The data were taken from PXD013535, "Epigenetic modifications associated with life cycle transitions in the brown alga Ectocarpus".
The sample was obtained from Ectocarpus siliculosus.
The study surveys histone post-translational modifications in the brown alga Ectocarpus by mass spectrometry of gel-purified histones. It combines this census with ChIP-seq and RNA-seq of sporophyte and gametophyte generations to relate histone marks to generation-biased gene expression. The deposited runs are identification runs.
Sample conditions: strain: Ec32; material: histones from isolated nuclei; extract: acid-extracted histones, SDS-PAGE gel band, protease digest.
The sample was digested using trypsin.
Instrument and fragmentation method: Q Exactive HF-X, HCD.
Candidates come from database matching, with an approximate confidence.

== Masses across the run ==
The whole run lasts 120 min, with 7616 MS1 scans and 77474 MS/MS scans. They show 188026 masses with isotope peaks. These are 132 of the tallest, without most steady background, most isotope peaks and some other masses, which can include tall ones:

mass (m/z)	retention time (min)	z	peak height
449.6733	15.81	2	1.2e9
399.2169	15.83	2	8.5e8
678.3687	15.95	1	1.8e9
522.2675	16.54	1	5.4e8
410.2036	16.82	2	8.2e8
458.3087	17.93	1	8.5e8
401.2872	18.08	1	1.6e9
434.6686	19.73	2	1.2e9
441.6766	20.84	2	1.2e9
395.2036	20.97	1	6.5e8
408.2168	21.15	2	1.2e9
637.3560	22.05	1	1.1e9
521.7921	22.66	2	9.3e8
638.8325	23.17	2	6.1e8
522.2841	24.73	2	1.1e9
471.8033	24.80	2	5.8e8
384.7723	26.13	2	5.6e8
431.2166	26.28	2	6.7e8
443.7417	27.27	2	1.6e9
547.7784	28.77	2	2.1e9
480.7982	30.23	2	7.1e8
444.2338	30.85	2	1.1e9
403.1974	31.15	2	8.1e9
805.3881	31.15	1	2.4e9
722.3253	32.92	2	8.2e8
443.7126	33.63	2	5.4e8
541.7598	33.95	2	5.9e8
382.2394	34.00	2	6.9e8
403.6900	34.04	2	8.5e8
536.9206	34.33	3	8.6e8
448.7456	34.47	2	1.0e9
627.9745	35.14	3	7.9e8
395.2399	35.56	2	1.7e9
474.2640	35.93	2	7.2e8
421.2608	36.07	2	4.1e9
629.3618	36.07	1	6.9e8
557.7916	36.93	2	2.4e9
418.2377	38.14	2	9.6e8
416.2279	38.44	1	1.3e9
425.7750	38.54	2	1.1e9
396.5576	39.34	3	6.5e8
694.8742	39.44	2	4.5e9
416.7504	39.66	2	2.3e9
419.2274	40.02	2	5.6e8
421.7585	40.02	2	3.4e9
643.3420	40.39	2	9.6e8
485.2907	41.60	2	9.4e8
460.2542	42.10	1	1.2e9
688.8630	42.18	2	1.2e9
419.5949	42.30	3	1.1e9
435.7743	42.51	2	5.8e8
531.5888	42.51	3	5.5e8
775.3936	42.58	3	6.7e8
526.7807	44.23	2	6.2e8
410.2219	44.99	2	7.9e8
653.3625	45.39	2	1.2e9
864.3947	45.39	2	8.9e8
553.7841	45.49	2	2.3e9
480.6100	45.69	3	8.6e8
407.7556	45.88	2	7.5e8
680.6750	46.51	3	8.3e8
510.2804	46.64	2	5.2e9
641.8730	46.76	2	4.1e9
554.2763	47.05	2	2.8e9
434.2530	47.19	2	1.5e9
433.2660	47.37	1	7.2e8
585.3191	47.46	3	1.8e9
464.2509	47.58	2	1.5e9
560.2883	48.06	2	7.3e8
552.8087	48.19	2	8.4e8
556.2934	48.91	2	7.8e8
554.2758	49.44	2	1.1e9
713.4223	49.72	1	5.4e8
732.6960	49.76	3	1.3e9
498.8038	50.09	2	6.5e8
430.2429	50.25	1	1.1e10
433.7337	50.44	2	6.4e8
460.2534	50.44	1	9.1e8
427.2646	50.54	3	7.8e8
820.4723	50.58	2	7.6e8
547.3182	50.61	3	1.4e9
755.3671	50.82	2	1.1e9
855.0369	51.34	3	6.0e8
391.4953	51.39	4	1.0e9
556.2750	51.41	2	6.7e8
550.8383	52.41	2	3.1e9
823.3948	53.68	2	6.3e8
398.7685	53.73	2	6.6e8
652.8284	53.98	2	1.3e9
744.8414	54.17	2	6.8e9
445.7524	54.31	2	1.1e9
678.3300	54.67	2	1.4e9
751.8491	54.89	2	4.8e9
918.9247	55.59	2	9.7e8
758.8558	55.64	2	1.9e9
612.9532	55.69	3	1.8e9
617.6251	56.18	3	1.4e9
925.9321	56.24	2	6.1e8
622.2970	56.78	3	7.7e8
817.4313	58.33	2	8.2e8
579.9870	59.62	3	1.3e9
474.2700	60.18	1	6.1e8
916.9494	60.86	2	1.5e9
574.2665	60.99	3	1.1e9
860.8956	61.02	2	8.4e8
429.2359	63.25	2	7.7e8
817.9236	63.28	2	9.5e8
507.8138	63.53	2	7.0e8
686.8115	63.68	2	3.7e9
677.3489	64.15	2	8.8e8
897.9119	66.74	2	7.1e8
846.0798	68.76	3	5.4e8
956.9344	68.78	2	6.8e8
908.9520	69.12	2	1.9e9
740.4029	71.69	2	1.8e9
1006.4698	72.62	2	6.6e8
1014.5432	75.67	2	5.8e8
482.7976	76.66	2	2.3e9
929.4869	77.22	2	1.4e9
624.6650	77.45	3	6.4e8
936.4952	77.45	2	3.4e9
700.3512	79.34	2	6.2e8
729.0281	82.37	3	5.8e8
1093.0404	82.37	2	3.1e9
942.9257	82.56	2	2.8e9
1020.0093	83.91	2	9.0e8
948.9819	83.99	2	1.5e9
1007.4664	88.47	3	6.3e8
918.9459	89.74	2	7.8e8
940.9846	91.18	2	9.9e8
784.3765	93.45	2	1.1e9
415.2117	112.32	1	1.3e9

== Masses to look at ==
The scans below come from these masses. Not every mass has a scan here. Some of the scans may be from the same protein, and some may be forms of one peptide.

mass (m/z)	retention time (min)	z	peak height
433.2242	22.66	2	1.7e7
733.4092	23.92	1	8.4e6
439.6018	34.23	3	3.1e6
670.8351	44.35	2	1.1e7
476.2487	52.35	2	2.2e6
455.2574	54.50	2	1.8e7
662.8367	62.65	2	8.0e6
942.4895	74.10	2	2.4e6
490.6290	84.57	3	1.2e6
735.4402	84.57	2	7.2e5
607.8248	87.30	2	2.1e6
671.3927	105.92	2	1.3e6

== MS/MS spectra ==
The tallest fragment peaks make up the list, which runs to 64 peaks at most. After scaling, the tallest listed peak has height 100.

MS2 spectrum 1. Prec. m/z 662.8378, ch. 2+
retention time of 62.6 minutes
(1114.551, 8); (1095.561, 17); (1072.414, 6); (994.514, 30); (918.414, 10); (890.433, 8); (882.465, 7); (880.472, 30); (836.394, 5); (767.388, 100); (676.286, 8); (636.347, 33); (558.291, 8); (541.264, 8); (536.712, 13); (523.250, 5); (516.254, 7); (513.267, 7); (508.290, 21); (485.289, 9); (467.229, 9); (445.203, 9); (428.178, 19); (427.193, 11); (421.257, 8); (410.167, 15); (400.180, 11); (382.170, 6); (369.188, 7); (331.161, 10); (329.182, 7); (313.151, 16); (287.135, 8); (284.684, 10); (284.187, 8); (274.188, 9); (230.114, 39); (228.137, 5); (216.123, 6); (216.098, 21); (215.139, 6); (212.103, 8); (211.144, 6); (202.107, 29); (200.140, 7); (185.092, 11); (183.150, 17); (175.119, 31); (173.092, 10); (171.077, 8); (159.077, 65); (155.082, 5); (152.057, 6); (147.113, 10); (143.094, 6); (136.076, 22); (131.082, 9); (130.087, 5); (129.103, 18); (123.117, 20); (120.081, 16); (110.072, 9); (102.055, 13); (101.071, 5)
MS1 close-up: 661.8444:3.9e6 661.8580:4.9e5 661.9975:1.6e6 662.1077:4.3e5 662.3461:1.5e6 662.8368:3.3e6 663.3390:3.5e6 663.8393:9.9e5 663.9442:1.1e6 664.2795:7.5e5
Candidate peptides:
1. TGATNIMQSFVR | 99%
From: L-type lectin-like domain-containing protein (Esi_0025_0050, D7FTE2)
Explained peaks: y1 = 175.119 | y2 = 274.188 | y3 = 421.257 | y4 = 508.290 | y5 = 636.347 | y6 = 767.388 | y7 = 880.472 | y8 = 994.514 | y9 = 1095.561 | b2 = 159.077 | b3 = 230.114 | b4 = 331.161 | b5 = 445.203 | b6 = 558.291 | b3-H2O = 212.103 | b4-H2O = 313.151 | b5-H2O = 427.193 | b5-NH3 = 428.178 | b6-NH3 = 541.264 | a2 = 131.082 | internal AT-H2O = 155.082 | internal AT = 173.092 | internal NI-CO = 200.140 | internal TN = 216.098 | internal NI = 228.137 | internal ATN = 287.135 | internal TNI = 329.182 | immonium Q = 101.071 | immonium F = 120.081

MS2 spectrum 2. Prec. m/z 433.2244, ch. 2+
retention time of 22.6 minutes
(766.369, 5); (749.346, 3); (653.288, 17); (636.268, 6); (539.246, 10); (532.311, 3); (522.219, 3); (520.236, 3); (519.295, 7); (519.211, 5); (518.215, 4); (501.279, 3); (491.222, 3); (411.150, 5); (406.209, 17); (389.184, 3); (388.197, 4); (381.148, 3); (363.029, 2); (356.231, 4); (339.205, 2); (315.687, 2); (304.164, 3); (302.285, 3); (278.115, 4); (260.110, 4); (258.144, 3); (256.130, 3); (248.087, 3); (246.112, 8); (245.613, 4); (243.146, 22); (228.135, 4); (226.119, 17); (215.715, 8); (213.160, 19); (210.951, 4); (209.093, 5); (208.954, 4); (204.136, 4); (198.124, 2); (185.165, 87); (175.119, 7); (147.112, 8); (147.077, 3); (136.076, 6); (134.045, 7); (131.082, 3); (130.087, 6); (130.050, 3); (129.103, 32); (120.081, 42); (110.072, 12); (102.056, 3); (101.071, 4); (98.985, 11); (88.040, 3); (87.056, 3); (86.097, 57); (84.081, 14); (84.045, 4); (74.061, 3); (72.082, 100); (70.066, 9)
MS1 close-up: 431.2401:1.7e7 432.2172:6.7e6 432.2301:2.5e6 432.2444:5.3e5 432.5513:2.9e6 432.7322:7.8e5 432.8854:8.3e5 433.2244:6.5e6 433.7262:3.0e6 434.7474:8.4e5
Candidate peptides: unassigned

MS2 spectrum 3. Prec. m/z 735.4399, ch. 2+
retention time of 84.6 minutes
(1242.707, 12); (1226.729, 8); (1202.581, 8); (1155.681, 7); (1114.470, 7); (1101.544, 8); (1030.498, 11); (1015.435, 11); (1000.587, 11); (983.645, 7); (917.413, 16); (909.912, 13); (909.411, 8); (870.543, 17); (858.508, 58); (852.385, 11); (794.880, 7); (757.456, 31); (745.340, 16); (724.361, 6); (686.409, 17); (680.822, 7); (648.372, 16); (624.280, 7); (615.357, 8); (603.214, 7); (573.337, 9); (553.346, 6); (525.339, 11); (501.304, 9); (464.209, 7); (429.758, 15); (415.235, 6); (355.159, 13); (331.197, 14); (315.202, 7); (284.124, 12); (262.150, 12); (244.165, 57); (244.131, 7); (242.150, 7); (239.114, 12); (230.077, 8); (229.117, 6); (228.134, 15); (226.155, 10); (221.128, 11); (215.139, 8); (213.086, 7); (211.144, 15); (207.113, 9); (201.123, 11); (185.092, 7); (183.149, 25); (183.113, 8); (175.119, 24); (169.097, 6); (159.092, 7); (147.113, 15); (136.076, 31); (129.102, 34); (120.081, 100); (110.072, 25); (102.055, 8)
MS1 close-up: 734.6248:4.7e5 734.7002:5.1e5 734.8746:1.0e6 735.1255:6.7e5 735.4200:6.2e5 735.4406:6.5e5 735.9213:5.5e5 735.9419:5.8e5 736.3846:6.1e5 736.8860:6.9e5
Candidate peptides:
1. KDLLSQLFPLAPK | 99%
From: D-isomer specific 2-hydroxyacid dehydrogenase (Esi_0168_0057, D8LGJ7)
Explained peaks: y1 = 147.113 | y2 = 244.165 | y3 = 315.202 | y5 = 525.339 | y9 = 1000.587 | b2 = 244.131 | b10 = 1155.681 | b11 = 1226.729 | y1-H2O = 129.102 | y2-H2O = 226.155 | immonium F = 120.081
Probably mixed in: INSGDLIAIAEVVR, 2+, precursor 735.42. Ions: y1 = 175.119 | b2 = 228.134 | y5 = 573.337 | y7 = 757.456 | y8 = 870.543 | y12 = 1242.707

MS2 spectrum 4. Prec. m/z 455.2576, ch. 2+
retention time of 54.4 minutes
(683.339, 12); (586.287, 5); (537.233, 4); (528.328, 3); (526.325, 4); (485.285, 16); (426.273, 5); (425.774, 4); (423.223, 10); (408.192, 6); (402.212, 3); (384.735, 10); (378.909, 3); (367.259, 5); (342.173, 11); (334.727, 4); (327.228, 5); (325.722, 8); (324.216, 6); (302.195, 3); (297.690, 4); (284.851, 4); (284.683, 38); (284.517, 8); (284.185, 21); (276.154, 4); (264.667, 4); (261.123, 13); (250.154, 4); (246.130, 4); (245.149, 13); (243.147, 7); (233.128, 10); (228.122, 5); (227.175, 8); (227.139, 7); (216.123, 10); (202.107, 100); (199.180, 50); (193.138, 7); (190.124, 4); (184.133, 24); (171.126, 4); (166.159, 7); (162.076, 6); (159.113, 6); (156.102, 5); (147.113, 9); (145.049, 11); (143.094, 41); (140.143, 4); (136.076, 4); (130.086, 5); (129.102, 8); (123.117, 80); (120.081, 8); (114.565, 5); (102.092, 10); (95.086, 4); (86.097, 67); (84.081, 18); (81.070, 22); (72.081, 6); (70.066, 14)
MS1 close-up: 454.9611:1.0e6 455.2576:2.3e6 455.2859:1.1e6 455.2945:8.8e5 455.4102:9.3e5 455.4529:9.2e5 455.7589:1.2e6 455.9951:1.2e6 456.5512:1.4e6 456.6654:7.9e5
Candidate peptides:
1. IIPYFEK | 99%
From: L-type lectin-like domain-containing protein (Esi_0025_0050, D7FTE2)
Explained peaks: y1 = 147.113 | y2 = 276.154 | y3 = 423.223 | y4 = 586.287 | y5 = 683.339 | y5++ = 342.173 | b2 = 227.175 | y1-H2O = 129.102 | y1-NH3 = 130.086 | a2 = 199.180 | internal PYF = 408.192 | internal PYFE = 537.233 | immonium P = 70.066 | immonium K-NH3 = 84.081 | immonium L/I = 86.097 | immonium F = 120.081 | immonium Y = 136.076

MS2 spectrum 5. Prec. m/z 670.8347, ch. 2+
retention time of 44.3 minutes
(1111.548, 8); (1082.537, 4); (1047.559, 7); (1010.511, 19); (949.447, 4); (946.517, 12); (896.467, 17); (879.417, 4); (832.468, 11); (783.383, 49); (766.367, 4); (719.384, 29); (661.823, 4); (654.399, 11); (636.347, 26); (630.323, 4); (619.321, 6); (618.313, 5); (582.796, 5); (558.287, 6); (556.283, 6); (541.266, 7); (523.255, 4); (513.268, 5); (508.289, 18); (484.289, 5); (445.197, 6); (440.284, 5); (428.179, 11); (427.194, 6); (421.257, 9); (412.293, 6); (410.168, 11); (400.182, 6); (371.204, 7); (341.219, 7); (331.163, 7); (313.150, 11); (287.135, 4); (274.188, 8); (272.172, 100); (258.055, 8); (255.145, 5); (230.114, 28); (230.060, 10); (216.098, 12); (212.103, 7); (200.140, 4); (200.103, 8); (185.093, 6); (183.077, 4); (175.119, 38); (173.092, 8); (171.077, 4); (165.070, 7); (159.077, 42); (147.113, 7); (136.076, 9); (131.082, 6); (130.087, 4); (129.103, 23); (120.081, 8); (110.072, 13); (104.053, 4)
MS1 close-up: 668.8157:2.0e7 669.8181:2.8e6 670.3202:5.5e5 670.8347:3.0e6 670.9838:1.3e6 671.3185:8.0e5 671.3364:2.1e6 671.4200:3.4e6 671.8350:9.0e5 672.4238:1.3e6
Relative to scan 1, this peptide measures about 15.99 Da heavier. Recurring here: that scan's b3, b4, b6, y1, y2, y3, y4 and y5. Shifted by that mass: scan 1's y6 to 783.383, y7 to 896.467, y8 to 1010.511.
Candidate peptides:
1. TGATNIM(+15.99)QSFVR | 99%
From: L-type lectin-like domain-containing protein (Esi_0025_0050, D7FTE2)
Explained peaks: y1 = 175.119 | y2 = 274.188 | y3 = 421.257 | y4 = 508.289 | y5 = 636.347 | y6 = 783.383 | y7 = 896.467 | y8 = 1010.511 | y9++ = 556.283 | b2 = 159.077 | b3 = 230.114 | b4 = 331.163 | b6 = 558.287 | y5-NH3 = 619.321 | y6-CH4SO = 719.384 | y7-CH4SO = 832.468 | y8-CH4SO = 946.517 | y9-CH4SO = 1047.559 | y10-H2O++ = 582.796 | b3-H2O = 212.103 | b4-H2O = 313.150 | b5-H2O = 427.194 | b5-NH3 = 428.179 | b6-NH3 = 541.266 | a2 = 131.082 | internal AT = 173.092 | internal TN = 216.098 | internal ATN = 287.135 | immonium M = 104.053 | immonium F = 120.081

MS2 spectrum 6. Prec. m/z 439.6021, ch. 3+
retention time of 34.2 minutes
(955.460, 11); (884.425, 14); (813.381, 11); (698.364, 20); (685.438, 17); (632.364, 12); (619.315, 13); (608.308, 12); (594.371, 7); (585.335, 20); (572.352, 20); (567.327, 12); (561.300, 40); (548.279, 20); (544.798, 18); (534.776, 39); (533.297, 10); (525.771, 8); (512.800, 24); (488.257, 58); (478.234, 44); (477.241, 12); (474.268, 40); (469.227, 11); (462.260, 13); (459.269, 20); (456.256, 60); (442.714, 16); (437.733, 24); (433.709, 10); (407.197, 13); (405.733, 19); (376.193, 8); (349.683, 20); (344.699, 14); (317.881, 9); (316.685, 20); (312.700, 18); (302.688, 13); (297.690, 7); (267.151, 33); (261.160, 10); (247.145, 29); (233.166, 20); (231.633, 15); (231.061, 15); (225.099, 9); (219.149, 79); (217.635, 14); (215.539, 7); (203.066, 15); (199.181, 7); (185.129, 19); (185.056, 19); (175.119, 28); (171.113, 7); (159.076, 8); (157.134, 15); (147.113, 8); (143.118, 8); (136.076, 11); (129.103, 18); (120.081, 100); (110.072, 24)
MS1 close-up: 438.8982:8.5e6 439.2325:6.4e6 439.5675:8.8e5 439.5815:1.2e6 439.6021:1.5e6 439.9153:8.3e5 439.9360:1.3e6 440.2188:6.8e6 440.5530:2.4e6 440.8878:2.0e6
Candidate peptides:
1. ARPHAVIINIGR | 99%
From: D-isomer specific 2-hydroxyacid dehydrogenase (Esi_0168_0057, D8LGJ7)
Explained peaks: y1 = 175.119 | y4 = 459.269 | y5 = 572.352 | y6 = 685.438 | b4 = 462.260 | b4++ = 231.633 | b5 = 533.297 | b5++ = 267.151 | b6 = 632.364 | b6++ = 316.685 | immonium H = 110.072
Probably mixed in: VFLAADHSPTTR, 3+, precursor 438.90. Ions: b2 = 247.145 | y4 = 474.268 | y5 = 561.300 | y6 = 698.364 | y8 = 884.425 | y9 = 955.460

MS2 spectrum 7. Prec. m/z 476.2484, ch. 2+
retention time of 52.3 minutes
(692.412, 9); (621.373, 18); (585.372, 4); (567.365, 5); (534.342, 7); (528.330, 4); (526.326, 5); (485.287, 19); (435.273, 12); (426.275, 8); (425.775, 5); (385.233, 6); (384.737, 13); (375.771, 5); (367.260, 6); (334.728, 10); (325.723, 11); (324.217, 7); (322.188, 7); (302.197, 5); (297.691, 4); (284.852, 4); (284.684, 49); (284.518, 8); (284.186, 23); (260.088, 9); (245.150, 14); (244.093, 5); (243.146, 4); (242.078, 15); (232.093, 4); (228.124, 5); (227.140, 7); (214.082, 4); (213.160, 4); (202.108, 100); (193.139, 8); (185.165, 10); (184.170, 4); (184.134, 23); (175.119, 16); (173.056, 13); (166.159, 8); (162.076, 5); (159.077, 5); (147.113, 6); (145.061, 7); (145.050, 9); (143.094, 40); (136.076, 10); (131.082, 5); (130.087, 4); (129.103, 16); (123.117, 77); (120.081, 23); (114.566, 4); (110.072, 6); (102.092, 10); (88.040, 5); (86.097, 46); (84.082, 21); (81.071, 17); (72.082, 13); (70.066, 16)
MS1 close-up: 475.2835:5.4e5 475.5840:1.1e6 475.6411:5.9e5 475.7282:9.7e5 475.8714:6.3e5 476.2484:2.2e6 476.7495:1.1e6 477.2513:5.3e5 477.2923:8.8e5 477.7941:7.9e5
Candidate peptides:
1. DGSASVLFR | 99%
From: D-isomer specific 2-hydroxyacid dehydrogenase (Esi_0168_0057, D8LGJ7)
Explained peaks: y1 = 175.119 | y2 = 322.188 | y3 = 435.273 | y4 = 534.342 | y5 = 621.373 | y6 = 692.412 | b2 = 173.056 | b3 = 260.088 | b3-H2O = 242.078 | a1 = 88.040 | a2 = 145.061 | a3 = 232.093 | immonium V = 72.082 | immonium L/I = 86.097 | immonium F = 120.081

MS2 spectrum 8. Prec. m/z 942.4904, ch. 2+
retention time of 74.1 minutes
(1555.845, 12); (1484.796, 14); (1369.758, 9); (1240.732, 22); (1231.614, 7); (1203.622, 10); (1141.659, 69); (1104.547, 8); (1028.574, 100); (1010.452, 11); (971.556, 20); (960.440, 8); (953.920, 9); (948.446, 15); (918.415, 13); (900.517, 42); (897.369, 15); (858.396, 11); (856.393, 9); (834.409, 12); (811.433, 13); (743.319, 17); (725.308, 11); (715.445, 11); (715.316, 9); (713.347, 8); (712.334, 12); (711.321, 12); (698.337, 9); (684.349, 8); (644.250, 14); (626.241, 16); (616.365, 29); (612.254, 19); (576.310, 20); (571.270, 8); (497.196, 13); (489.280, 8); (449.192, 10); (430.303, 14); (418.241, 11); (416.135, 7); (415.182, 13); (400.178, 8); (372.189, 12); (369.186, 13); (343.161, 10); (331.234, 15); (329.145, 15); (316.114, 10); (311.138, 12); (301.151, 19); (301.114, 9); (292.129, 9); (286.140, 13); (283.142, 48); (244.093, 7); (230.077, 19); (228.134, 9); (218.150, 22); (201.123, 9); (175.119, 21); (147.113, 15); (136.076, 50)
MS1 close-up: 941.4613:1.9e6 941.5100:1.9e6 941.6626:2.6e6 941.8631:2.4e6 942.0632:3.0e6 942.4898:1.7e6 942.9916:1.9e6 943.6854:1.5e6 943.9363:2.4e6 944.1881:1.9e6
Candidate peptides:
1. GDGVADEVLGAGQVGEVIAK | 99%
From: D-isomer specific 2-hydroxyacid dehydrogenase (Esi_0168_0057, D8LGJ7)
Explained peaks: y1 = 147.113 | y2 = 218.150 | y3 = 331.234 | y4 = 430.303 | y6 = 616.365 | y9 = 900.517 | y10 = 971.556 | y11 = 1028.574 | y12 = 1141.659 | y13 = 1240.732 | y14 = 1369.758 | y15 = 1484.796 | y16 = 1555.845 | b3 = 230.077 | b4 = 329.145 | b5 = 400.178 | b7 = 644.250 | b8 = 743.319 | y2-NH3 = 201.123 | b4-H2O = 311.138 | b6-H2O = 497.196 | b7-H2O = 626.241 | b8-H2O = 725.308 | a4 = 301.151 | a5 = 372.189 | internal QV = 228.134 | internal VAD = 286.140 | internal ADE = 316.114 | internal DGVA = 343.161 | internal VADE = 415.182

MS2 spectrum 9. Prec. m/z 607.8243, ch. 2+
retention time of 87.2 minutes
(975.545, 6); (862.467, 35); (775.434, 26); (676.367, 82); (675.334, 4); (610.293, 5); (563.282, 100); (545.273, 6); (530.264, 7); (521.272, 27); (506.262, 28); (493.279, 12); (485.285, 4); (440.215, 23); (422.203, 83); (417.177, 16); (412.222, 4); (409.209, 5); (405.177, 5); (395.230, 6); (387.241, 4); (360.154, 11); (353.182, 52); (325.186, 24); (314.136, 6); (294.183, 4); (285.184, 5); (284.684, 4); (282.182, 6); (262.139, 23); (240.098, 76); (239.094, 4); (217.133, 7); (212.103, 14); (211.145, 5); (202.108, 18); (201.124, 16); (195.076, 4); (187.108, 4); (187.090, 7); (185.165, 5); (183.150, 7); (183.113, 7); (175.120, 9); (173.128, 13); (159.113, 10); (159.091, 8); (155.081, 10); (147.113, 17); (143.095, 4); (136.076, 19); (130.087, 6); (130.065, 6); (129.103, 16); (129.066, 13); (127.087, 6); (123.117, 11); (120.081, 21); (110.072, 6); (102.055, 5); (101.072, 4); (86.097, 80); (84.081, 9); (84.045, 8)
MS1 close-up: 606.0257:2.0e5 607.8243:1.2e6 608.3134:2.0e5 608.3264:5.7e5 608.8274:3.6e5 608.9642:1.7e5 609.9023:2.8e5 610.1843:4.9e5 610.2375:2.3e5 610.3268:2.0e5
Candidate peptides:
1. (-17.03)-QQLSVLGPFDK | 99%
From: L-type lectin-like domain-containing protein (Esi_0025_0050, D7FTE2)
Explained peaks: y1 = 147.113 | y2 = 262.139 | y3 = 409.209 | y4 = 506.262 | y5 = 563.282 | y6 = 676.367 | y7 = 775.434 | y8 = 862.467 | y9 = 975.545 | b2 = 240.098 | b3 = 353.182 | b4 = 440.215 | y1-H2O = 129.103 | y1-NH3 = 130.087 | y5-H2O = 545.273 | b4-H2O = 422.203 | b5-H2O = 521.272 | a1 = 84.045 | a2 = 212.103 | a3 = 325.186 | a4 = 412.222 | internal GP-CO = 127.087 | internal GP = 155.081 | internal SV-CO = 159.113 | internal LS-CO = 173.128 | internal LS-H2O = 183.113 | internal SV = 187.108 | internal LS = 201.124 | internal PFD = 360.154 | internal GPFD = 417.177 | immonium K-NH3 = 84.081 | immonium L/I = 86.097 | immonium Q = 101.072 | immonium F = 120.081

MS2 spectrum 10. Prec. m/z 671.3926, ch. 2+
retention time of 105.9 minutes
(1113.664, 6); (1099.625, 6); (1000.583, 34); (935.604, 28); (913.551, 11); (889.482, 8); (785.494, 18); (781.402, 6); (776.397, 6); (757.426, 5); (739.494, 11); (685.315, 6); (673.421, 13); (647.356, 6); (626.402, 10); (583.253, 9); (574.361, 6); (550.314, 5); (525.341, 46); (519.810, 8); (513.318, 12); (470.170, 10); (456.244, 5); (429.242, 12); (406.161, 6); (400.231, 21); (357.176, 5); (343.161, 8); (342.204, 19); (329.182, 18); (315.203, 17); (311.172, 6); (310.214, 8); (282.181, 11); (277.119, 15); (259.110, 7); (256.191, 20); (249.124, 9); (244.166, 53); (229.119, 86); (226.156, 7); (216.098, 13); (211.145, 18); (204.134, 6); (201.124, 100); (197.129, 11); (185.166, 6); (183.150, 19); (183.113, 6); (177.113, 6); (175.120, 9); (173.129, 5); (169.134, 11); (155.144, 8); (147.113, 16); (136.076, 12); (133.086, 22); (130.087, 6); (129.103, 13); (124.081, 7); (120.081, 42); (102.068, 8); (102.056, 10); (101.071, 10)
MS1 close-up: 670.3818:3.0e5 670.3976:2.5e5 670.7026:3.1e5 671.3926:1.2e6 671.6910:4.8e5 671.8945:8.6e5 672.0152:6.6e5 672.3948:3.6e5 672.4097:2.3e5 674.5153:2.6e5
Against scan 3, the neutral mass is about 128.09 Da lighter. Shared peaks include that scan's y1, y2, y3, y5 and y9.
Candidate peptides:
1. DLLSQLFPLAPK | 99%
From: D-isomer specific 2-hydroxyacid dehydrogenase (Esi_0168_0057, D8LGJ7)
Explained peaks: y1 = 147.113 | y2 = 244.166 | y3 = 315.203 | y5 = 525.341 | y7 = 785.494 | y8 = 913.551 | y9 = 1000.583 | y10 = 1113.664 | b2 = 229.119 | b3 = 342.204 | y1-H2O = 129.103 | y1-NH3 = 130.087 | y2-H2O = 226.156 | a2 = 201.124 | internal PL-CO = 183.150 | internal PL = 211.145 | internal SQ = 216.098 | internal PLA = 282.181 | internal LSQ-H2O = 311.172 | internal LSQ = 329.182 | immonium Q = 101.071 | immonium F = 120.081

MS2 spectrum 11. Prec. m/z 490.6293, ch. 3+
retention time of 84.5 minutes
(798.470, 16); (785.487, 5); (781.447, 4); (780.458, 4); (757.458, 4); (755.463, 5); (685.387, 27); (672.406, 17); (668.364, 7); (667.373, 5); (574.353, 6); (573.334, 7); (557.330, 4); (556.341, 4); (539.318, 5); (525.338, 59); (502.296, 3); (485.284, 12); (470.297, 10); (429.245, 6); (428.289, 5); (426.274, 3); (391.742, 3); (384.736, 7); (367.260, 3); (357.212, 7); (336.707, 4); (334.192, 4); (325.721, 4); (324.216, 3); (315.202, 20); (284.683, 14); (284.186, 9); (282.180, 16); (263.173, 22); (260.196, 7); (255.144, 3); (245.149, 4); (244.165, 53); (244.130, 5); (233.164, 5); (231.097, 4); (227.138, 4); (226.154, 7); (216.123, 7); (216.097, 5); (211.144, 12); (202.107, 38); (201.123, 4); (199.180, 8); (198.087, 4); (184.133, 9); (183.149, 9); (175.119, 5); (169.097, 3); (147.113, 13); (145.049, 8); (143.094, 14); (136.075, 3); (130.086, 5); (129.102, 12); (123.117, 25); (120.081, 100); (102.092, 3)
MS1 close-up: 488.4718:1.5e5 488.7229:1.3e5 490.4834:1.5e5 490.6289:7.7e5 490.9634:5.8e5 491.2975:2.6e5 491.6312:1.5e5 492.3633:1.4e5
Same neutral mass as scan 3, in a different charge state and at about the same time. Recurring here: scan 3's b2, y1, y2, y3 and y5.
Candidate peptides:
1. KDLLSQLFPLAPK | 99%
From: D-isomer specific 2-hydroxyacid dehydrogenase (Esi_0168_0057, D8LGJ7)
Explained peaks: y1 = 147.113 | y2 = 244.165 | y3 = 315.202 | y4 = 428.289 | y5 = 525.338 | y5++ = 263.173 | y6 = 672.406 | y6++ = 336.707 | y7 = 785.487 | b2 = 244.130 | b3 = 357.212 | b4 = 470.297 | b5 = 557.330 | b6 = 685.387 | b7 = 798.470 | y1-H2O = 129.102 | y1-NH3 = 130.086 | y2-H2O = 226.154 | y2-NH3 = 227.138 | y7-NH3++ = 384.736 | b5-H2O = 539.318 | b6-H2O = 667.373 | b6-NH3 = 668.364 | b6-H2O++ = 334.192 | b7-H2O = 780.458 | b7-NH3 = 781.447 | internal AP = 169.097 | internal PL-CO = 183.149 | internal SQ-H2O = 198.087 | internal LS = 201.123 | internal PL = 211.144 | internal SQ = 216.097 | internal PLA = 282.180 | immonium F = 120.081

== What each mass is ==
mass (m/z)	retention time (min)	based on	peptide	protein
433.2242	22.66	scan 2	unknown	-
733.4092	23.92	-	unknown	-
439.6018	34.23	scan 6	ARPHAVIINIGR	D-isomer specific 2-hydroxyacid dehydrogenase (D8LGJ7)
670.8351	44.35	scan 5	TGATNIM(+15.99)QSFVR	L-type lectin-like domain-containing protein (D7FTE2)
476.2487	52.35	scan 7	DGSASVLFR	D-isomer specific 2-hydroxyacid dehydrogenase (D8LGJ7)
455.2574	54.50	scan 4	IIPYFEK	L-type lectin-like domain-containing protein (D7FTE2)
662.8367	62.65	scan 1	TGATNIMQSFVR	L-type lectin-like domain-containing protein (D7FTE2)
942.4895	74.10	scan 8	GDGVADEVLGAGQVGEVIAK	D-isomer specific 2-hydroxyacid dehydrogenase (D8LGJ7)
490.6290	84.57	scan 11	KDLLSQLFPLAPK	D-isomer specific 2-hydroxyacid dehydrogenase (D8LGJ7)
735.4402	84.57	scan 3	KDLLSQLFPLAPK	D-isomer specific 2-hydroxyacid dehydrogenase (D8LGJ7)
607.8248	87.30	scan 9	(-17.03)-QQLSVLGPFDK	L-type lectin-like domain-containing protein (D7FTE2)
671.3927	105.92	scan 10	DLLSQLFPLAPK	D-isomer specific 2-hydroxyacid dehydrogenase (D8LGJ7)

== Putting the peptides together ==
- Scans 1, 4, 5 and 9: 3 peptides of L-type lectin-like domain-containing protein (Esi_0025_0050, D7FTE2). These scans cover residues 43-53 and 61-79 of its 431 residues.
- Scans 3, 6, 7, 8, 10 and 11: 5 peptides of D-isomer specific 2-hydroxyacid dehydrogenase (Esi_0168_0057, D8LGJ7). These scans cover residues 37-45, 74-86, 195-214 and 240-251 of its 339 residues.